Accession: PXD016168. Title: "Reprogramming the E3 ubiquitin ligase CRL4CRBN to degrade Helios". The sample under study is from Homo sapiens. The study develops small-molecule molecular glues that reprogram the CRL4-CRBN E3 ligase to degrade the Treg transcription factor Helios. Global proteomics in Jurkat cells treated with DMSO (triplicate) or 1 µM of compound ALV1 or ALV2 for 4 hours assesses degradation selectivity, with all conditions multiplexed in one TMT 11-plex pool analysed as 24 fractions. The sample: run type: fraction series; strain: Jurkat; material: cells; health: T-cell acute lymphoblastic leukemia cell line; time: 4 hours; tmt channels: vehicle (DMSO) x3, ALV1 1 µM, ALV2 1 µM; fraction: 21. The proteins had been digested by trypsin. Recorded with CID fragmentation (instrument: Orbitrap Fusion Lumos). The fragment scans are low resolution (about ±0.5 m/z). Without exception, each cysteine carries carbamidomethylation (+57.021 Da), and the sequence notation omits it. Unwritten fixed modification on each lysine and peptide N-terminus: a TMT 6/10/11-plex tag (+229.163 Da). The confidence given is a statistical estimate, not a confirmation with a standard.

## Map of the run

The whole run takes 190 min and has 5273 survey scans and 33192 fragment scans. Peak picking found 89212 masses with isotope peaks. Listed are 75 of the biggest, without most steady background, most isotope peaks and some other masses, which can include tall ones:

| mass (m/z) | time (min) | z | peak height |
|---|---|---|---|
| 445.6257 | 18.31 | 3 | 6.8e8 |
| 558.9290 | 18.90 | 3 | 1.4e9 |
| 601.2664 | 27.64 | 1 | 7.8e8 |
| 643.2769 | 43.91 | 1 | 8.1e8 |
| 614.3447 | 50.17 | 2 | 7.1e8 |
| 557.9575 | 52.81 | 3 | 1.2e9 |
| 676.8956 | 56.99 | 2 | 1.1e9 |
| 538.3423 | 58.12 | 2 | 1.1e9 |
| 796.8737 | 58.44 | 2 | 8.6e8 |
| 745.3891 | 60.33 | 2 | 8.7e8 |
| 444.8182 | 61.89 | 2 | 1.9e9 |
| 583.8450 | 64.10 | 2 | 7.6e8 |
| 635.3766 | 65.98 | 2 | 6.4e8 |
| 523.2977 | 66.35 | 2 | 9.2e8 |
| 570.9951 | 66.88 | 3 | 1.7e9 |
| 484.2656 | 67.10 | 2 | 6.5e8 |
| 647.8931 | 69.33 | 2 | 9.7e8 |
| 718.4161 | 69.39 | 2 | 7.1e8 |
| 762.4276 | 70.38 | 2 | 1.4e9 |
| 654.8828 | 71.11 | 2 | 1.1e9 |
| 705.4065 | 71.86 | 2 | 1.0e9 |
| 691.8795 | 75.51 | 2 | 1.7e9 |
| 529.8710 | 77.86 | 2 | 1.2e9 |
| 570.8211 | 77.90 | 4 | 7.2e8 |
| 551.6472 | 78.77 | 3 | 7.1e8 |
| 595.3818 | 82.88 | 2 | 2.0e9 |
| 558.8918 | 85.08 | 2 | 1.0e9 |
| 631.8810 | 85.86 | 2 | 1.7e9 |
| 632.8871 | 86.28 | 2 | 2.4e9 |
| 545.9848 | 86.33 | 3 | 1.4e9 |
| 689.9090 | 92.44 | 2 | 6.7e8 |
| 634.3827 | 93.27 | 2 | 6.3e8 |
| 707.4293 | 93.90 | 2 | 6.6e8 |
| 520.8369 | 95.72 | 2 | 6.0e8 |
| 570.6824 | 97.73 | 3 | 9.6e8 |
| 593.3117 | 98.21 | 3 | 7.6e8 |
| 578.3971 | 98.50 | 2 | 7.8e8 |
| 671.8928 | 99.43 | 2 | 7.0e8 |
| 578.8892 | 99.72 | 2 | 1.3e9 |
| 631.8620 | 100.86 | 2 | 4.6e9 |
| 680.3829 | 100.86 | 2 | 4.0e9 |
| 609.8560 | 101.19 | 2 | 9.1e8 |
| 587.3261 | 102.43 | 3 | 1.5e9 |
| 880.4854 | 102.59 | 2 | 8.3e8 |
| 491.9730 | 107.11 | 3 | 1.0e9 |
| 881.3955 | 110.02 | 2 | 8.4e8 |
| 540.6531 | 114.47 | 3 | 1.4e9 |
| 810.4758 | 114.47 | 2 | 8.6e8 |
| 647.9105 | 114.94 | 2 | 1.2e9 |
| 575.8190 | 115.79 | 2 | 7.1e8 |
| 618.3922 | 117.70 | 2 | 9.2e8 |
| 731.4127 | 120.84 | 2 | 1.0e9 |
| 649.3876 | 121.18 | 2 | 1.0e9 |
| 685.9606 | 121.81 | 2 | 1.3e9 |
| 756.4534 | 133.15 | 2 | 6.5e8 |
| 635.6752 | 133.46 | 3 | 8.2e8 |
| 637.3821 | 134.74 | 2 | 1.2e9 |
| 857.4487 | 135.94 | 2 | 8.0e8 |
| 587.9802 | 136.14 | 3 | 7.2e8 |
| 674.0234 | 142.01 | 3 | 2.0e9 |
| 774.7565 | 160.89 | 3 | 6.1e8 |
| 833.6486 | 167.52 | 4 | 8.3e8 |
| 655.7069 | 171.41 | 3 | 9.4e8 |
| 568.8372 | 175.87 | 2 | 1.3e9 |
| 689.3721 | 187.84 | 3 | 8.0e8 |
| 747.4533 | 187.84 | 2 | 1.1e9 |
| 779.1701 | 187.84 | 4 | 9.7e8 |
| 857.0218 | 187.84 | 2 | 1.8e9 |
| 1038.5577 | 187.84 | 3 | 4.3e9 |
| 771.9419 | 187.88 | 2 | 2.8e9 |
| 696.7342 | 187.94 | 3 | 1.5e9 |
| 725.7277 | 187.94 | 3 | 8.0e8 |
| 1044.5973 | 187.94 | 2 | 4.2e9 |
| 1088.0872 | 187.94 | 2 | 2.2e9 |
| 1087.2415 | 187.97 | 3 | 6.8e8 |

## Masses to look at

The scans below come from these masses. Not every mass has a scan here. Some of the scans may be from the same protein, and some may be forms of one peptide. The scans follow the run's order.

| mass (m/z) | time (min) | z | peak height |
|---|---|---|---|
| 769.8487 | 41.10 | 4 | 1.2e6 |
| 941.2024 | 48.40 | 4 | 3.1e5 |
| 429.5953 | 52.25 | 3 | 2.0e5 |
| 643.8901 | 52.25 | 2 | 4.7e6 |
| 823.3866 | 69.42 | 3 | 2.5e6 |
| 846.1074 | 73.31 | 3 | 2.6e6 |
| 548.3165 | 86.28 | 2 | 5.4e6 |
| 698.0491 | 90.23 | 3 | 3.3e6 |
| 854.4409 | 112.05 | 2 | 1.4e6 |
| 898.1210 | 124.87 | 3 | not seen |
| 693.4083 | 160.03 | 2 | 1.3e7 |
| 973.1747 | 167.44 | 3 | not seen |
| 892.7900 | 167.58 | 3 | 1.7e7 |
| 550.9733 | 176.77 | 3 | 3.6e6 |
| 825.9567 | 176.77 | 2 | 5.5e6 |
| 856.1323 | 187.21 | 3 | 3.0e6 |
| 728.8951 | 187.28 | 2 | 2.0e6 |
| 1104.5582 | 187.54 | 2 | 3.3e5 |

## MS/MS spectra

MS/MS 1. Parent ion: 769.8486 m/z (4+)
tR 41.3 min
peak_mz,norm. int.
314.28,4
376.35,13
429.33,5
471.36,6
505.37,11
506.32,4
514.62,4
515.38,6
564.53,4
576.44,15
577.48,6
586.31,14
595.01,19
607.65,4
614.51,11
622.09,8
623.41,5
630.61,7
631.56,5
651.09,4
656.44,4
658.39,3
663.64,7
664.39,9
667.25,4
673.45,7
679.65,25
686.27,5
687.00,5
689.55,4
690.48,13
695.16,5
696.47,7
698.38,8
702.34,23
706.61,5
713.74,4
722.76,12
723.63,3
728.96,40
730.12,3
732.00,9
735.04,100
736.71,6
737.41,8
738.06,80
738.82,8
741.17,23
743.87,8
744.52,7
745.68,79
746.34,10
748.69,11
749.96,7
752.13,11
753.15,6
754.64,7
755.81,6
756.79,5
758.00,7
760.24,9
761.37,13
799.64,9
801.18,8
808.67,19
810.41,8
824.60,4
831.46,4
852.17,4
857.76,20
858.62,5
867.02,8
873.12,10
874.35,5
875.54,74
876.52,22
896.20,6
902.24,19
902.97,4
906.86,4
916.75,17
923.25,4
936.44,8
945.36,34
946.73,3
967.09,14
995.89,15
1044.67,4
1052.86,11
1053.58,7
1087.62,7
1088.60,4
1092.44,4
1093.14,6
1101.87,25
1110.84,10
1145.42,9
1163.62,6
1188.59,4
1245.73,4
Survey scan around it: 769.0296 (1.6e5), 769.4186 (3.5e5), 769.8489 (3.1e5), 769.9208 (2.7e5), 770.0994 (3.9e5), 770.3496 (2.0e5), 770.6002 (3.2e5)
Annotated peaks: b2 471.36, y5-NH3 or y15-H2O³⁺ 576.44, b3 586.31, b4-NH3 656.44, y18³⁺ 664.39, y12²⁺ 679.65, y6 690.48, y20-H2O³⁺ 728.96, y20³⁺ or y13-H2O²⁺ 735.04, p-H3PO4⁴⁺ 745.68, y14-H2O²⁺ 799.64, y14²⁺ 808.67, y15²⁺ 873.12, b6 875.54, b6 M+1 876.52, y16²⁺ 916.75, y17²⁺ 945.36, b17-H2O²⁺ 967.09, y18²⁺ 995.89, y20-H3PO4²⁺ or y19²⁺ 1052.86, b8 1087.62, b8 M+1 1088.60, y20²⁺ or b19-H2O²⁺ 1101.87, b19²⁺ 1110.84, b20-H3PO4²⁺ 1145.42, b9 1188.59, b10 1245.73
Shortlist:
1. LQDSSDPDTGSEEEGSSRLS[Phospho]PPHSPR: 55%
2. LQDSSDPDTGSEEEGSS[Phospho]RLSPPHSPR: 15%
3. LQDSSDPDTGSEEEGS[Phospho]SRLSPPHSPR: 10%
4. LQDSSDPDTGSEEEGSSRLSPPHS[Phospho]PR: 10%

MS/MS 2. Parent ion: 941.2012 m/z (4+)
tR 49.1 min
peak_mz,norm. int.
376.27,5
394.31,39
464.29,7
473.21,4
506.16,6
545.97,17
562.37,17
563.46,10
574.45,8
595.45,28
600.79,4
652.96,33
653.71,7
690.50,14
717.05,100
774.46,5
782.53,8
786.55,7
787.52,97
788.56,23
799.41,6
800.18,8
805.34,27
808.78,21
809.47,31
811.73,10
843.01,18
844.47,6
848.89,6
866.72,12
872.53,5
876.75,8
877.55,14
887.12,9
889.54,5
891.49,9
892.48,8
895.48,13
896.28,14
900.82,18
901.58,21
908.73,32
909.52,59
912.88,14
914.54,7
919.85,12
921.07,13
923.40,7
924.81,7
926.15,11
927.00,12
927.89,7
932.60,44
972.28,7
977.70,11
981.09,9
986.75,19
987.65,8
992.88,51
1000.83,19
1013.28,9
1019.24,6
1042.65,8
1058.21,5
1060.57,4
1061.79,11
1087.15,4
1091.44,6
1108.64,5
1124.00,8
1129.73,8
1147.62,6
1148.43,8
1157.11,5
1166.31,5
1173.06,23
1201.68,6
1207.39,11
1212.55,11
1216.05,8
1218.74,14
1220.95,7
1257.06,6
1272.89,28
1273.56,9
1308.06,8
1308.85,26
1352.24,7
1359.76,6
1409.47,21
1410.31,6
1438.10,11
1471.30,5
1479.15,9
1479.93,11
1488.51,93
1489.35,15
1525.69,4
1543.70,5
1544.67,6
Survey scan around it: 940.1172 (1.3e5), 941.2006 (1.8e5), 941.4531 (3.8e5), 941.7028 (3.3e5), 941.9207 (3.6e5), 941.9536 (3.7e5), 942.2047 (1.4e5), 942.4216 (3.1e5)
Annotated peaks: y1 376.27, y5²⁺ 394.31, y7²⁺ 473.21, b7²⁺ 545.97, y3 562.37, y9²⁺ 574.45, b8²⁺ 595.45, b9²⁺ 652.96, y4 690.50, b10²⁺ 717.05, y5 787.52, y5 M+1 788.56, b12²⁺ 808.78, b16²⁺ 1000.83, b17²⁺ 1058.21, y8 1060.57, y9 1147.62, y10-NH3 1201.68, b20²⁺ 1216.05, y10 1218.74, b21²⁺ 1272.89, b22²⁺ 1308.06, b24²⁺ 1409.47, b25²⁺ 1438.10, b26-H2O²⁺ 1479.15, b26²⁺ 1488.51
Shortlist:
1. REESPM[Oxidation]DVDQPSPSAQDTQSIASDGTPQGEK: 99%

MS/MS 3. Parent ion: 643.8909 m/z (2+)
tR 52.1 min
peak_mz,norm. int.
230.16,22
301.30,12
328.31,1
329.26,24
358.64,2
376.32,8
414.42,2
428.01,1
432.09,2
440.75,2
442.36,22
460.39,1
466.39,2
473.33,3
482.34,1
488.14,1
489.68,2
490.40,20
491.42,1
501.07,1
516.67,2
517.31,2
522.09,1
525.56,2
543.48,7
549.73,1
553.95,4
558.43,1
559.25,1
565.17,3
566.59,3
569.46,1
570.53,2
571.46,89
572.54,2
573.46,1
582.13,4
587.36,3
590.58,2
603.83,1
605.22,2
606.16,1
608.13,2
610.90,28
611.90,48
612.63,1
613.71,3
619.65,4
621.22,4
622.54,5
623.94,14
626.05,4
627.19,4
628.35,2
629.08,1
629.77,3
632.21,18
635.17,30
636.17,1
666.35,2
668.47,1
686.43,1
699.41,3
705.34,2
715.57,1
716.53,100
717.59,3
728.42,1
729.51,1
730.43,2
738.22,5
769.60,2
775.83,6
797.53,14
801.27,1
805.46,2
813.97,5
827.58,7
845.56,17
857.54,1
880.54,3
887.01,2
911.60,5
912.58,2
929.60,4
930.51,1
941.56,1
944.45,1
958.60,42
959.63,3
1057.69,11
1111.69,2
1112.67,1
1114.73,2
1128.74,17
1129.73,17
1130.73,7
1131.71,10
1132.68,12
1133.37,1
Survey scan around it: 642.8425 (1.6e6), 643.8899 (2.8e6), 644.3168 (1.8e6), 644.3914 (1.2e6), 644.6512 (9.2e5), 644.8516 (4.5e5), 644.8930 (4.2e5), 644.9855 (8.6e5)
Annotated peaks: a1 301.30, b1 329.26, y1 376.32, a2 414.42, b2 442.36, y2-NH3 473.33, y2 490.40, y2 M+1 491.42, a3 543.48, b3 571.46, b3 M+1 572.54, p-H2O²⁺ 635.17, y4-NH3 699.41, y4 716.53, y4 M+1 717.59, b5 797.53, y5-H2O 827.58, y5 845.56, b6 911.60, b6 M+1 912.58, y6 958.60, y6 M+1 959.63
Shortlist:
1. VLEPENK: 99%

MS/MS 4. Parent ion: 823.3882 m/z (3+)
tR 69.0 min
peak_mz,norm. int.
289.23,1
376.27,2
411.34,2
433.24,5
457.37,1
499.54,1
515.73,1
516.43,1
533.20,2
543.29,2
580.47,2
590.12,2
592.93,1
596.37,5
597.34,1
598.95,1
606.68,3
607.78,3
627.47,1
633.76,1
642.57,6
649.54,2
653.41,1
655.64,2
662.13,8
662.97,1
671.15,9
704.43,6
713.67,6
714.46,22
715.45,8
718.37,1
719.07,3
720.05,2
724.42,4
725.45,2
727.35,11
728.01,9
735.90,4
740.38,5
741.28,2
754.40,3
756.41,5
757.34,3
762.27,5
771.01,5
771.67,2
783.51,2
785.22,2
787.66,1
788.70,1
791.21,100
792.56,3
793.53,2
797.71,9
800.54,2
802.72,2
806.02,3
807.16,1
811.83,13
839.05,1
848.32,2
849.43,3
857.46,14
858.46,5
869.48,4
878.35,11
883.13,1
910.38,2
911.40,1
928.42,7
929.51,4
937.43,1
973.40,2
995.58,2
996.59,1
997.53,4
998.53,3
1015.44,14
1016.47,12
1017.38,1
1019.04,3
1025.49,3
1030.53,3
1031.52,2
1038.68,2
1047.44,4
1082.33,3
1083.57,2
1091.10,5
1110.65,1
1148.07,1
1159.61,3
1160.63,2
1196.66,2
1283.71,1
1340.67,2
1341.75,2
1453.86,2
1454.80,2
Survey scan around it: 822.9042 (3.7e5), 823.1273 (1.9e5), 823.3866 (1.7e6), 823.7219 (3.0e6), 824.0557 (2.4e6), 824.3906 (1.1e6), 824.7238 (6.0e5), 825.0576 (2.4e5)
Annotated peaks: y4 376.27, y5 433.24, y6 596.37, y6 M+1 597.34, b11²⁺ 642.57, b12²⁺ 671.15, b5 714.46, b5 M+1 715.45, b13²⁺ 727.35, y7 756.41, y7 M+1 757.34, b14²⁺ 771.01, b15-H2O²⁺ 797.71, y8 857.46, y8 M+1 858.46, y18²⁺ 878.35, y9 928.42, y9 M+1 929.51, y10 1015.44, b12 1340.67, b12 M+1 1341.75, b13 1453.86, b13 M+1 1454.80
Shortlist:
1. LGGPCPPSSNSGISATCYGSGGR: 99%

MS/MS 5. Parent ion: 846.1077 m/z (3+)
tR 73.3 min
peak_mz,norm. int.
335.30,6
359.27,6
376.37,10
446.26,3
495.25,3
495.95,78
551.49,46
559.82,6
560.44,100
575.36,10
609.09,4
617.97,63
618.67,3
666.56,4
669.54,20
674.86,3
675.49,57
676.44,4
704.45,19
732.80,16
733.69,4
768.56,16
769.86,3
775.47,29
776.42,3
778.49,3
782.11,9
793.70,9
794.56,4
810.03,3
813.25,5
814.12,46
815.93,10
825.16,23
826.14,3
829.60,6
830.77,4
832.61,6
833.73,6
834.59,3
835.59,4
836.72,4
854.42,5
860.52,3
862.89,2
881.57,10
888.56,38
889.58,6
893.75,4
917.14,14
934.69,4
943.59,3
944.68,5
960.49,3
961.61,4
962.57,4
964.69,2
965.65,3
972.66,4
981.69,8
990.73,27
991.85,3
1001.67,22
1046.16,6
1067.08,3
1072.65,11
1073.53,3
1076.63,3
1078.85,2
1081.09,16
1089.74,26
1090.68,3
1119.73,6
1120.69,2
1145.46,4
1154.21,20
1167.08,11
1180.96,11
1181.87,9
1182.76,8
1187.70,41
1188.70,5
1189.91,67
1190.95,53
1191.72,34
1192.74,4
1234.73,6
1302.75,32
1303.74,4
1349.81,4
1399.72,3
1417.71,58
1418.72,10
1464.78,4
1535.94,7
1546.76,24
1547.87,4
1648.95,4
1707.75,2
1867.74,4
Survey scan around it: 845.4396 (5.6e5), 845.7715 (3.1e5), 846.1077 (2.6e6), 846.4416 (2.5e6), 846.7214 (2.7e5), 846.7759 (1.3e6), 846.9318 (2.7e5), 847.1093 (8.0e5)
Annotated peaks: b1 359.27, y1 376.37, b2 446.26, y4²⁺ 495.95, y5²⁺ 560.44, b3 575.36, y6²⁺ 617.97, y7²⁺ 675.49, b4 704.45, y8²⁺ 732.80, y9²⁺ 768.56, b5 775.47, b5 M+1 776.42, y10²⁺ 825.16, a6 860.52, y11²⁺ 881.57, b6 888.56, b6 M+1 889.58, y3 893.75, y12²⁺ 917.14, y13²⁺ 981.69, y4 990.73, y4 M+1 991.85, b7 1001.67, y14²⁺ 1046.16, b8 1072.65, b8 M+1 1073.53, b15²⁺ 1081.09, y15²⁺ 1089.74, y5 1119.73, y5 M+1 1120.69, b9 1187.70, b9 M+1 1188.70, y6 1234.73, b10 1302.75, b10 M+1 1303.74, y7 1349.81, b11-H2O 1399.72, b11 1417.71, b11 M+1 1418.72, y8 1464.78, y9 1535.94, b12 1546.76, b12 M+1 1547.87, y10 1648.95
Shortlist:
1. ESEEAILADDDEPCKK: 99%

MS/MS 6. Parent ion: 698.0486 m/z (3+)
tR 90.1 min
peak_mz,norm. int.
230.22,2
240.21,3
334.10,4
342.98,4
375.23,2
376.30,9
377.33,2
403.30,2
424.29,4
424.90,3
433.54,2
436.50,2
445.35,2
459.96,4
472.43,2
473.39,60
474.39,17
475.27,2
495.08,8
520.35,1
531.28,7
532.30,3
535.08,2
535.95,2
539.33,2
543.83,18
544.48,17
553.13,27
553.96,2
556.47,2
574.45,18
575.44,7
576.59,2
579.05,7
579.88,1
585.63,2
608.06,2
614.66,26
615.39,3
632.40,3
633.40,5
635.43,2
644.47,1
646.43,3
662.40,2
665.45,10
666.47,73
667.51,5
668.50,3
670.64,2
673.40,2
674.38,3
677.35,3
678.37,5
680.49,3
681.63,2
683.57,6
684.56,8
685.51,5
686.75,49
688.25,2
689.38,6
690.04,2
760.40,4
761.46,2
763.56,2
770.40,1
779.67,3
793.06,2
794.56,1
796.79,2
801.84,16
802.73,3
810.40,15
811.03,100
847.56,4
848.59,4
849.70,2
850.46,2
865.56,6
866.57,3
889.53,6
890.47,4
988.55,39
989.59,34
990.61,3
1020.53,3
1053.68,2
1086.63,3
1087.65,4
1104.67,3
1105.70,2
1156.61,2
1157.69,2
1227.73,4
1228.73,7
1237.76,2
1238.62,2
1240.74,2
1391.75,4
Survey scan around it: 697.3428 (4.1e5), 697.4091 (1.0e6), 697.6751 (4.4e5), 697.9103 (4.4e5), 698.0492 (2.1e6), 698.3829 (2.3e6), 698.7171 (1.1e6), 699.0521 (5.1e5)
Annotated peaks: y1 376.30, y1 M+1 377.33, b2 445.35, y2 473.39, y2 M+1 474.39, b7²⁺ 495.08, y8²⁺ 553.13, y3 574.45, y3 M+1 575.44, b9²⁺ 579.05, b10²⁺ 614.66, y10²⁺ 666.47, b4 673.40, y4-H2O 684.56, b11-H2O²⁺ 686.75, b13-H2O²⁺ or b13-NH3²⁺ 801.84, b13²⁺ 810.40, y5-H2O 847.56, y5 865.56, y5 M+1 866.57, b6 889.53, b7 988.55, y8-H2O 1086.63, y8-NH3 1087.65, y8 1104.67, y8 M+1 1105.70, b9 1156.61, b10 1227.73
Shortlist:
1. NTLDSEVPAAYQTPK: 99%

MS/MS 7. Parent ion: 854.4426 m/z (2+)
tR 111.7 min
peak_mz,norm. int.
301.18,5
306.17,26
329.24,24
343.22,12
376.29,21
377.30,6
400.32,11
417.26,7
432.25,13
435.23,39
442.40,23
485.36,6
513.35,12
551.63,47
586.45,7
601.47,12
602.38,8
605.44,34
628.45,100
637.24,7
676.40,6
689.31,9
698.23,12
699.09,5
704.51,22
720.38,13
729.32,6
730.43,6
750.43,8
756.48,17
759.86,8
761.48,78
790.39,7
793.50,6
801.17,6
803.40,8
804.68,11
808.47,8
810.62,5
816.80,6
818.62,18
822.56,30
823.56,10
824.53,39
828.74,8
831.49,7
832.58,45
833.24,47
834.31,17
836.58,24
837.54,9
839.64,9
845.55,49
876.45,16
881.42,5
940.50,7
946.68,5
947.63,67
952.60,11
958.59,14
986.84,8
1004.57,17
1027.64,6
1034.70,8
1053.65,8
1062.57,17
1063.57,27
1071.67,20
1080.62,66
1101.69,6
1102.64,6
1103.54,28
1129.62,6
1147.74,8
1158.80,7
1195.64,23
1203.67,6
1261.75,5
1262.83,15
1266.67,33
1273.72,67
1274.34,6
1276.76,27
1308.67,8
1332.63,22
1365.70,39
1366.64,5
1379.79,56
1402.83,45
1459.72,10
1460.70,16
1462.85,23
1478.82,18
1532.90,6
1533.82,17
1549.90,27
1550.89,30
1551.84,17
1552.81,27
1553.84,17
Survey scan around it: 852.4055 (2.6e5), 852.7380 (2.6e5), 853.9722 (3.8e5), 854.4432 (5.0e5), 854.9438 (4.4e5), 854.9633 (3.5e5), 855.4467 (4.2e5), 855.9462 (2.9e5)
Annotated peaks: y2 306.17, b1 343.22, b2 400.32, y3 435.23, a3 485.36, b3 513.35, b4 628.45, y5 637.24, y6 750.43, b5 756.48, p-H2O²⁺ 845.55, b7-H2O 940.50, y8 952.60, b7 958.59, b8-H2O 1053.65, y9-H2O 1062.57, y9-NH3 1063.57, b8 1071.67, y9 1080.62, b9 1158.80, y10 1195.64, b10 1273.72, y11 1308.67, y12 1365.70, y12 M+1 1366.64, b11 1402.83, b12 1533.82
Shortlist:
1. LGLDQTTLSDEMR: 99%

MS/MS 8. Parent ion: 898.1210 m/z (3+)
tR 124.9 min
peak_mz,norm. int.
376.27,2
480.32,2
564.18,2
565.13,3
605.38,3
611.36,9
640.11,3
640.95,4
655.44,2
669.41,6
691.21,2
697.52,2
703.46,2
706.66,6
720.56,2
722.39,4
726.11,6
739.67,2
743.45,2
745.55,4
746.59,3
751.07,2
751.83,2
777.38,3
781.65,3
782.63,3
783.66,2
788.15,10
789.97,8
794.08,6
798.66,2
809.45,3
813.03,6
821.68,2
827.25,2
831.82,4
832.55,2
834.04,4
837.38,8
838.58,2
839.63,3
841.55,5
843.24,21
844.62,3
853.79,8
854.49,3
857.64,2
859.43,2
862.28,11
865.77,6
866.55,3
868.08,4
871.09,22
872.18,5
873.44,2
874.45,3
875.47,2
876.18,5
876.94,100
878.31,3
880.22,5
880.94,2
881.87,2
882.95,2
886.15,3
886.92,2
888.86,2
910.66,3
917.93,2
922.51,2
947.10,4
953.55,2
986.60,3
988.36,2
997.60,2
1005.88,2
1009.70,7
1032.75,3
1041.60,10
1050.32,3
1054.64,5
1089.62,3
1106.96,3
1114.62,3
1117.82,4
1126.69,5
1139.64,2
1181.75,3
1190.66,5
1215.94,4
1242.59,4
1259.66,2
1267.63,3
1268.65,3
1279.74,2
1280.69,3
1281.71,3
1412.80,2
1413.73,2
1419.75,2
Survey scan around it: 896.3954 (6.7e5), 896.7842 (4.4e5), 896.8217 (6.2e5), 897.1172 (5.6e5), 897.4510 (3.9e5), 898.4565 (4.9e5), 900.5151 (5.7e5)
Annotated peaks: y5 611.36, b5 839.63, y14-NH3²⁺ 862.28, y8 986.60, y9 1114.62, y10 1242.59
Shortlist:
1. REPQVNQQQLQQLM[Oxidation]DMGFTR: 98%

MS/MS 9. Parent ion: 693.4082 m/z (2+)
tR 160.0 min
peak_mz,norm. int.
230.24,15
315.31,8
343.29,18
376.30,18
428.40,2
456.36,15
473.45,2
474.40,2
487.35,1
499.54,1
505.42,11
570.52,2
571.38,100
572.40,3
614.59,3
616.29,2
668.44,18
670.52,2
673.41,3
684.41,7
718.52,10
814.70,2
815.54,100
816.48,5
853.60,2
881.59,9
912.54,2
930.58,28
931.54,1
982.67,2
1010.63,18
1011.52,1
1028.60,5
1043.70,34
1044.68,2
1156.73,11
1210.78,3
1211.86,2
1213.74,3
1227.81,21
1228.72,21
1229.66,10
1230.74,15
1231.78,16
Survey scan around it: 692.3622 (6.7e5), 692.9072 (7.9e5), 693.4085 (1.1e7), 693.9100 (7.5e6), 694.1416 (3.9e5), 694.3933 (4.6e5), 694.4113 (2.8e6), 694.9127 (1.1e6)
Annotated peaks: a1 315.31, b1 343.29, y1 376.30, a2 428.40, b2 456.36, y2-H2O 487.35, y2 505.42, b3 571.38, b3 M+1 572.40, y3 668.44, p-H2O²⁺ 684.41, b4 718.52, y4 815.54, y4 M+1 816.48, b5 881.59, y5-H2O 912.54, y5 930.58, y5 M+1 931.54, b6 1010.63, b6 M+1 1011.52, y6 1043.70, y6 M+1 1044.68
Shortlist:
1. LIDFYEK: 70%
2. ILDFYEK: 20%

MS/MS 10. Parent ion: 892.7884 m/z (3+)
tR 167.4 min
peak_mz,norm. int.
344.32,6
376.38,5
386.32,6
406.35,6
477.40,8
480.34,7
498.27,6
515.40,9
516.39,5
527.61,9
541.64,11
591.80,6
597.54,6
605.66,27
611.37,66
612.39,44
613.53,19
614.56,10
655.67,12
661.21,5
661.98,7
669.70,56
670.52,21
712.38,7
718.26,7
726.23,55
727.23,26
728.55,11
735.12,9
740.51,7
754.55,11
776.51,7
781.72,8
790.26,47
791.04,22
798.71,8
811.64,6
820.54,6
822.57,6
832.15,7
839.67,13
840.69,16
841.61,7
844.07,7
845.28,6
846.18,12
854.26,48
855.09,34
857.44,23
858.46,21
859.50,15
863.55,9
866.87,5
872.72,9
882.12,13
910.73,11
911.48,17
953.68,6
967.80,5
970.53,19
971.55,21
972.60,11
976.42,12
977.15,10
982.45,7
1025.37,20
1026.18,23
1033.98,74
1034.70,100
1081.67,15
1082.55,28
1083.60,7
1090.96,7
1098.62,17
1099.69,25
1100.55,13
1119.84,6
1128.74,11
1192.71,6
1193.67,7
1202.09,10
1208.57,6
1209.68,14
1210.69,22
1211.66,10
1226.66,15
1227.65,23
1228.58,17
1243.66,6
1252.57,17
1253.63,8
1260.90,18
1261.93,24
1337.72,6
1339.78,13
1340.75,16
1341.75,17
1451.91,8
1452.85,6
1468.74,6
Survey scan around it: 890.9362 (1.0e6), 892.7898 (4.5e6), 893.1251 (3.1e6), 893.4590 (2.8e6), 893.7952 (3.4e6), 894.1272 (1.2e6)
Against scan 8, this peptide measures about 16.00 Da lighter. Shared peaks include that scan's b5 and y5. Shifted by that mass: that scan's y8 to 970.53, y9 to 1098.62, y10 to 1226.66.
Annotated peaks: b1 386.32, y3-NH3 406.35, b6²⁺ 477.40, y4 480.34, b2-NH3 498.27, b2 515.40, b7²⁺ 541.64, y5 611.37, b9²⁺ 669.70, b10²⁺ 726.23, b4 740.51, b11²⁺ 790.26, b5-NH3 822.57, b5 839.67, b12²⁺ 854.26, y7 857.44, b13²⁺ or y15-H2O²⁺ 910.73, b6 953.68, y8 970.53, b14²⁺ 976.42, b15²⁺ 1033.98, b7 or y18²⁺ 1081.67, y9 1098.62, y10-H2O 1208.57, b8 1209.68, y10 1226.66, b9 1337.72, y11 1339.78
Shortlist:
1. REPQVNQQQLQQLMDMGFTR: 99%

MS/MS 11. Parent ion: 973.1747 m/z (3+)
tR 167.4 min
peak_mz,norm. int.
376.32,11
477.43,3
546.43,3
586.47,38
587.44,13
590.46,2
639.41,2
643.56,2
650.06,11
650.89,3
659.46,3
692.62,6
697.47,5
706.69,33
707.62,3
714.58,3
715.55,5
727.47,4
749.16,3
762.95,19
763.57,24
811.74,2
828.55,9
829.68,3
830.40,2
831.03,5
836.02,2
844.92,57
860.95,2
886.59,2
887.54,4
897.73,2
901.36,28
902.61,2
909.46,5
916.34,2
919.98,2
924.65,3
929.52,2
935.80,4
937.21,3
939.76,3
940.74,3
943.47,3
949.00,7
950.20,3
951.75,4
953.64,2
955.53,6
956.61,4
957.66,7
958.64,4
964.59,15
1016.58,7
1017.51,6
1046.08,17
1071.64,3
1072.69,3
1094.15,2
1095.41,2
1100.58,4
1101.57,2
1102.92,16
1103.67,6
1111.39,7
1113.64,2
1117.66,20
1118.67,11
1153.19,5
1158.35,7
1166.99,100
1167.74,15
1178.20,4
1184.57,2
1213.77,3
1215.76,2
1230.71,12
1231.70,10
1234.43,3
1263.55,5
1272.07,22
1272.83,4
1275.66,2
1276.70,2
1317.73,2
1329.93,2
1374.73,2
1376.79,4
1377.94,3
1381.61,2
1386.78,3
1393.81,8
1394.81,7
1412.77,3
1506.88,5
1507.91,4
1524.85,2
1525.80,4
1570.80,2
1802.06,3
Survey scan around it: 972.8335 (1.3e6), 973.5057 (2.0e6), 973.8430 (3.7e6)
Annotated peaks: y1 376.32, y3 586.47, y3 M+1 587.44, b3 590.46, b9²⁺ 650.06, b10²⁺ 706.69, y4 714.58, b4 727.47, b11²⁺ 762.95, y5 828.55, y5 M+1 829.68, b12²⁺ 844.92, b5 887.54, b13²⁺ 901.36, y14²⁺ 951.75, y6 957.66, y6 M+1 958.64, b6 1016.58, y7-NH3 1100.58, y7-NH3 M+1 1101.57, b16²⁺ 1102.92, b7 1113.64, y7 1117.66, y7 M+1 1118.67, b17²⁺ 1166.99, b8 1184.57, y8 1230.71, y8 M+1 1231.70, b19²⁺ 1272.07, y9-NH3 1376.79, y9-NH3 M+1 1377.94, y9 1393.81, y9 M+1 1394.81, y10 1506.88, y10 M+1 1507.91, b11 1524.85
Shortlist:
1. NVFHCEPANILYICENQPLK: 99%

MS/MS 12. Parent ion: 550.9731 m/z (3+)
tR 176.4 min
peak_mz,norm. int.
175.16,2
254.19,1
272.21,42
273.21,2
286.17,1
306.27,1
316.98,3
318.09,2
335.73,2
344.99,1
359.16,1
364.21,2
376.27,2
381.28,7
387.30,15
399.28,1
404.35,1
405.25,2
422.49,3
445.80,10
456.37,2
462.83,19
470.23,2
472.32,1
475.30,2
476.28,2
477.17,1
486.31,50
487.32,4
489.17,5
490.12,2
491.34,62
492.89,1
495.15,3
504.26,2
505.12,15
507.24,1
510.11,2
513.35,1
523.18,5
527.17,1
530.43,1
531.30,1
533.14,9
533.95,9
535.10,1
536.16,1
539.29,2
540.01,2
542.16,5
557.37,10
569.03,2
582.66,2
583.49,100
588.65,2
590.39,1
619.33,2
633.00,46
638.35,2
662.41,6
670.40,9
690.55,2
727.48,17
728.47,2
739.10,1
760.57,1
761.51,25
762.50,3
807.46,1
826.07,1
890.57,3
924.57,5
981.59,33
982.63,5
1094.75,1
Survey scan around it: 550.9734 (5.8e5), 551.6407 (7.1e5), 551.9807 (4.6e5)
Annotated peaks: y2 272.21, b5²⁺ 381.28, y3 387.30, y8²⁺ 445.80, b6²⁺ 462.83, y4 486.31, y4 M+1 487.32, b7²⁺ 491.34, y5 557.37, b9²⁺ 583.49, b10²⁺ 633.00, b4 662.41, y6 670.40, y7 727.48, y7 M+1 728.47, b5 761.51, b5 M+1 762.50, y8 890.57, b6 924.57, b7 981.59, b7 M+1 982.63
Shortlist:
1. DVFAVYGIAVDPR: 99%

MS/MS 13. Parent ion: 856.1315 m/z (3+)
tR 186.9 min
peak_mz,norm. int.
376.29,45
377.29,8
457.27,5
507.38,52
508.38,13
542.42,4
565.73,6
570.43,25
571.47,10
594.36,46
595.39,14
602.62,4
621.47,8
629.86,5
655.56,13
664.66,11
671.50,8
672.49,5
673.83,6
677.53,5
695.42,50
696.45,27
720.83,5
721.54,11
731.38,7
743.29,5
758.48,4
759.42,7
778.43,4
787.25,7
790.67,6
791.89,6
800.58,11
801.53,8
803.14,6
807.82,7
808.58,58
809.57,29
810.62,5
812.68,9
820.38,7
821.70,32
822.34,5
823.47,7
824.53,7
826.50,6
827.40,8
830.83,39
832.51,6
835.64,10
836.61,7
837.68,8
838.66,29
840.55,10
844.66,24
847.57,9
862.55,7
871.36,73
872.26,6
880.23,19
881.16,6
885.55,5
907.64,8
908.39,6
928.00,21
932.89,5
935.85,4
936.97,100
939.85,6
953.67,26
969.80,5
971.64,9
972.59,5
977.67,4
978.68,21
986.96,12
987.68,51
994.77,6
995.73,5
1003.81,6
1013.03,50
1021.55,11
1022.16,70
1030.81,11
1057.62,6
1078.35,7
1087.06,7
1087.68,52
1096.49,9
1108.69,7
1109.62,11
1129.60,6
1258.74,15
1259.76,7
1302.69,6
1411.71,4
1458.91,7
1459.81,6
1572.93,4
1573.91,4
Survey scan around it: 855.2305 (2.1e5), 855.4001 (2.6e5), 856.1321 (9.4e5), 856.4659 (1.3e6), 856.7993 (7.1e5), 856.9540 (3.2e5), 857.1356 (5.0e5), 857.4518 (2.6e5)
Annotated peaks: y1 376.29, y1 M+1 377.29, b2 457.27, y2 507.38, y2 M+1 508.38, a3 542.42, b3 570.43, b3 M+1 571.47, y3 594.36, y3 M+1 595.39, b10²⁺ 629.86, b11-H2O²⁺ 664.66, b4 671.50, y4-H2O 677.53, y4 695.42, y4 M+1 696.45, b5 800.58, y5 808.58, y5 M+1 809.57, b14-H2O²⁺ 821.70, b14²⁺ 830.83, b6-NH3 840.55, b15²⁺ 880.23, y6 907.64, b16²⁺ 936.97, b7-H2O 953.67, b7 971.64, b7 M+1 972.59, b17²⁺ 986.96, y7 994.77, y7 M+1 995.73, b18-H2O²⁺ 1021.55, b18²⁺ 1030.81, b19²⁺ 1096.49, y8 1108.69, b9 1129.60, b10 1258.74, b10 M+1 1259.76, b12 1458.91, b12 M+1 1459.81, b13 1572.93, b13 M+1 1573.91
Shortlist:
1. NIITEGNGTESLNSVITSMK: 99%

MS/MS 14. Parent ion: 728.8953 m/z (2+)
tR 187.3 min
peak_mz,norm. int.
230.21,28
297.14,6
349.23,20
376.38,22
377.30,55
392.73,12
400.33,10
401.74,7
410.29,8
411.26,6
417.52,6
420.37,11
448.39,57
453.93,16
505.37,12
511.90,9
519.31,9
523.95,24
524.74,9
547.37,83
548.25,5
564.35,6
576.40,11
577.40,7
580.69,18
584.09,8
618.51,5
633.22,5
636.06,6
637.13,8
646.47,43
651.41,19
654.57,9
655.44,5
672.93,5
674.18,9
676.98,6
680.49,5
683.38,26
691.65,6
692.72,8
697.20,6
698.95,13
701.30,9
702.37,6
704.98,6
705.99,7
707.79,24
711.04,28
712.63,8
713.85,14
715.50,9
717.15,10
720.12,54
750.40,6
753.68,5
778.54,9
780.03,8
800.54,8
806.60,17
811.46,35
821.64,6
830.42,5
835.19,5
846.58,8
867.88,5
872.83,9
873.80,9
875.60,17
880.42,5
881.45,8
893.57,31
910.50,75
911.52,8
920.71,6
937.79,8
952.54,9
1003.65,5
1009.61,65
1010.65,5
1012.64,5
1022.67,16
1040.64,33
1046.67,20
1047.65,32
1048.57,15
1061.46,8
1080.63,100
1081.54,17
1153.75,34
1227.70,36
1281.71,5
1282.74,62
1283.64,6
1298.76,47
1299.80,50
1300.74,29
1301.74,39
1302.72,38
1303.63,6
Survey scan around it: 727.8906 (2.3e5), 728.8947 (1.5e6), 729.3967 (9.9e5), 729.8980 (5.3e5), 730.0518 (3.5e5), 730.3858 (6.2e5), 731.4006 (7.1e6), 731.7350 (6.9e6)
Annotated peaks: a1 349.23, b1 377.30, y3-NH3 400.33, a2 420.37, b2 448.39, y8²⁺ 505.37, a3 519.31, b3 547.37, b3 M+1 548.25, y4 564.35, a4 618.51, b4 646.47, y5 651.41, p-H2O²⁺ 720.12, a5 778.54, b5 806.60, y6 811.46, b6-H2O 875.60, b6 893.57, y7 910.50, y7 M+1 911.52, y8 1009.61, y8 M+1 1010.65, a7 1012.64, b7-H2O 1022.67, b7 1040.64, y9 1080.63, y9 M+1 1081.54, b8 1153.75, b9 1282.74, b9 M+1 1283.64
Shortlist:
1. FAVVCSFLER: 99%

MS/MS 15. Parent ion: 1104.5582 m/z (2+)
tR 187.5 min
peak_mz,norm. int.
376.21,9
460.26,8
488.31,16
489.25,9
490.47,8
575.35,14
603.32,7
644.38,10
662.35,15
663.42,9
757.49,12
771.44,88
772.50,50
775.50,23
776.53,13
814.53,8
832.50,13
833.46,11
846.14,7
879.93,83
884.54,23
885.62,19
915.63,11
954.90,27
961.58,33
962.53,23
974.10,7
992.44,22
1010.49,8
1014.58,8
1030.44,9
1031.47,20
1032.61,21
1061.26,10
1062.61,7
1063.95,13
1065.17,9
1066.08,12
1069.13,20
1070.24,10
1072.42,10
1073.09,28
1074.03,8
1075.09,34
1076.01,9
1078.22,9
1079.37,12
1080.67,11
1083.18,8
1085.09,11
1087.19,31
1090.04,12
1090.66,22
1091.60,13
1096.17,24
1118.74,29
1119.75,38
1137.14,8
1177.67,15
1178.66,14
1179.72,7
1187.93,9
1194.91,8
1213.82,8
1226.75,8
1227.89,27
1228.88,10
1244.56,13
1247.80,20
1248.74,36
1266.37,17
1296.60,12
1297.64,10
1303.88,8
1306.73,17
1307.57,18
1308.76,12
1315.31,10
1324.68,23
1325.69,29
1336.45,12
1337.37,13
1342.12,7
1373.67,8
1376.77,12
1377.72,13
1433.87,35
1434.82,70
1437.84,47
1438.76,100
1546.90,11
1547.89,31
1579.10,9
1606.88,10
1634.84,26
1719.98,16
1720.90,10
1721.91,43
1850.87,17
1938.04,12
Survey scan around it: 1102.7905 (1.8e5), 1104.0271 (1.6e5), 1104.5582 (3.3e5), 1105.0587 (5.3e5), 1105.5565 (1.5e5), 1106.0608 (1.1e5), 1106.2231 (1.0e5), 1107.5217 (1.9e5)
Annotated peaks: a2 460.26, b2 488.31, b3 575.35, y5 603.32, b4-H2O 644.38, b4 662.35, b5-H2O 757.49, y7 771.44, y7 M+1 772.50, b5 775.50, b5 M+1 776.53, b6-H2O 814.53, b6 832.50, y8 884.54, b7 961.58, b7 M+1 962.53, y9-NH3 1014.58, y9 1031.47, a8 1062.61, b8 1090.66, b8 M+1 1091.60, y10 1118.74, b9 1177.67, b9 M+1 1178.66, y11 1247.80, b10-H2O 1306.73, b10-H2O M+1 1307.57, b10 1324.68, y12 1376.77, y12 M+1 1377.72, y13 1433.87, b11 1437.84, y14 1546.90
Shortlist:
1. EESSLGEESFLPALSMPR: 99%

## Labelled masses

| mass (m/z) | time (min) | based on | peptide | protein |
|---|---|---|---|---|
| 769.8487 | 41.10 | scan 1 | LQDSSDPDTGSEEEGSSRLS[Phospho]PPHSPR (site uncertain) | ARHGEF2 |
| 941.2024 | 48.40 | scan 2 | REESPM[Oxidation]DVDQPSPSAQDTQSIASDGTPQGEK | HUWE1 |
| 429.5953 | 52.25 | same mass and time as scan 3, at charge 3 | VLEPENK | RSF1 |
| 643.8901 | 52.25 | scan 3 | VLEPENK | RSF1 |
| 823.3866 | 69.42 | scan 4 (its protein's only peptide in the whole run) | LGGPCPPSSNSGISATCYGSGGR | PMEPA1 (rests on one peptide) |
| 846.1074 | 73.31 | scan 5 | ESEEAILADDDEPCKK | RSF1 |
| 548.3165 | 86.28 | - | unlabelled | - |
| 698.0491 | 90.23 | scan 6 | NTLDSEVPAAYQTPK | TICRR |
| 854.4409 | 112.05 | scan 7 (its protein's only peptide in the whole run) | LGLDQTTLSDEMR | NLRP1 (rests on one peptide) |
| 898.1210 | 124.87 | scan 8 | REPQVNQQQLQQLM[Oxidation]DMGFTR | HUWE1 |
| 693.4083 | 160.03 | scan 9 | LIDFYEK (I or L uncertain) | HUWE1 (or a close relative) |
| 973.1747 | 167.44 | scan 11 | NVFHCEPANILYICENQPLK | SLFN5 |
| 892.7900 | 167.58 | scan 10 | REPQVNQQQLQQLMDMGFTR | HUWE1 |
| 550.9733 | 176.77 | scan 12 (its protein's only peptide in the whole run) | DVFAVYGIAVDPR | POLR1A (rests on one peptide) |
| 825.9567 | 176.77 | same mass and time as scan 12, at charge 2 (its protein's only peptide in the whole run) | DVFAVYGIAVDPR | POLR1A (rests on one peptide) |
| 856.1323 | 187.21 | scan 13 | NIITEGNGTESLNSVITSMK | RSF1 |
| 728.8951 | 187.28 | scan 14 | FAVVCSFLER | RSF1 |
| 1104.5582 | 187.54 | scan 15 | EESSLGEESFLPALSMPR | TICRR |

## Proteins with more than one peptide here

- Scans 2, 8, 9 and 10: 3 peptides of E3 ubiquitin-protein ligase HUWE1 (HUWE1, Q7Z6Z7). These scans cover residues 1313-1332, 1589-1595 and 3805-3835 of its 4374 residues. 1 of the peptides could also come from a close relative.
- Scans 3, 5, 13 and 14: 4 peptides of Remodeling and spacing factor 1 (RSF1, Q96T23). These scans cover residues 23-32, 479-498, 752-758 and 881-896 of its 1441 residues.
- Scans 6 and 15: 2 peptides of Treslin (TICRR, Q7Z2Z1). These scans cover residues 1093-1107 and 1592-1609 of its 1910 residues.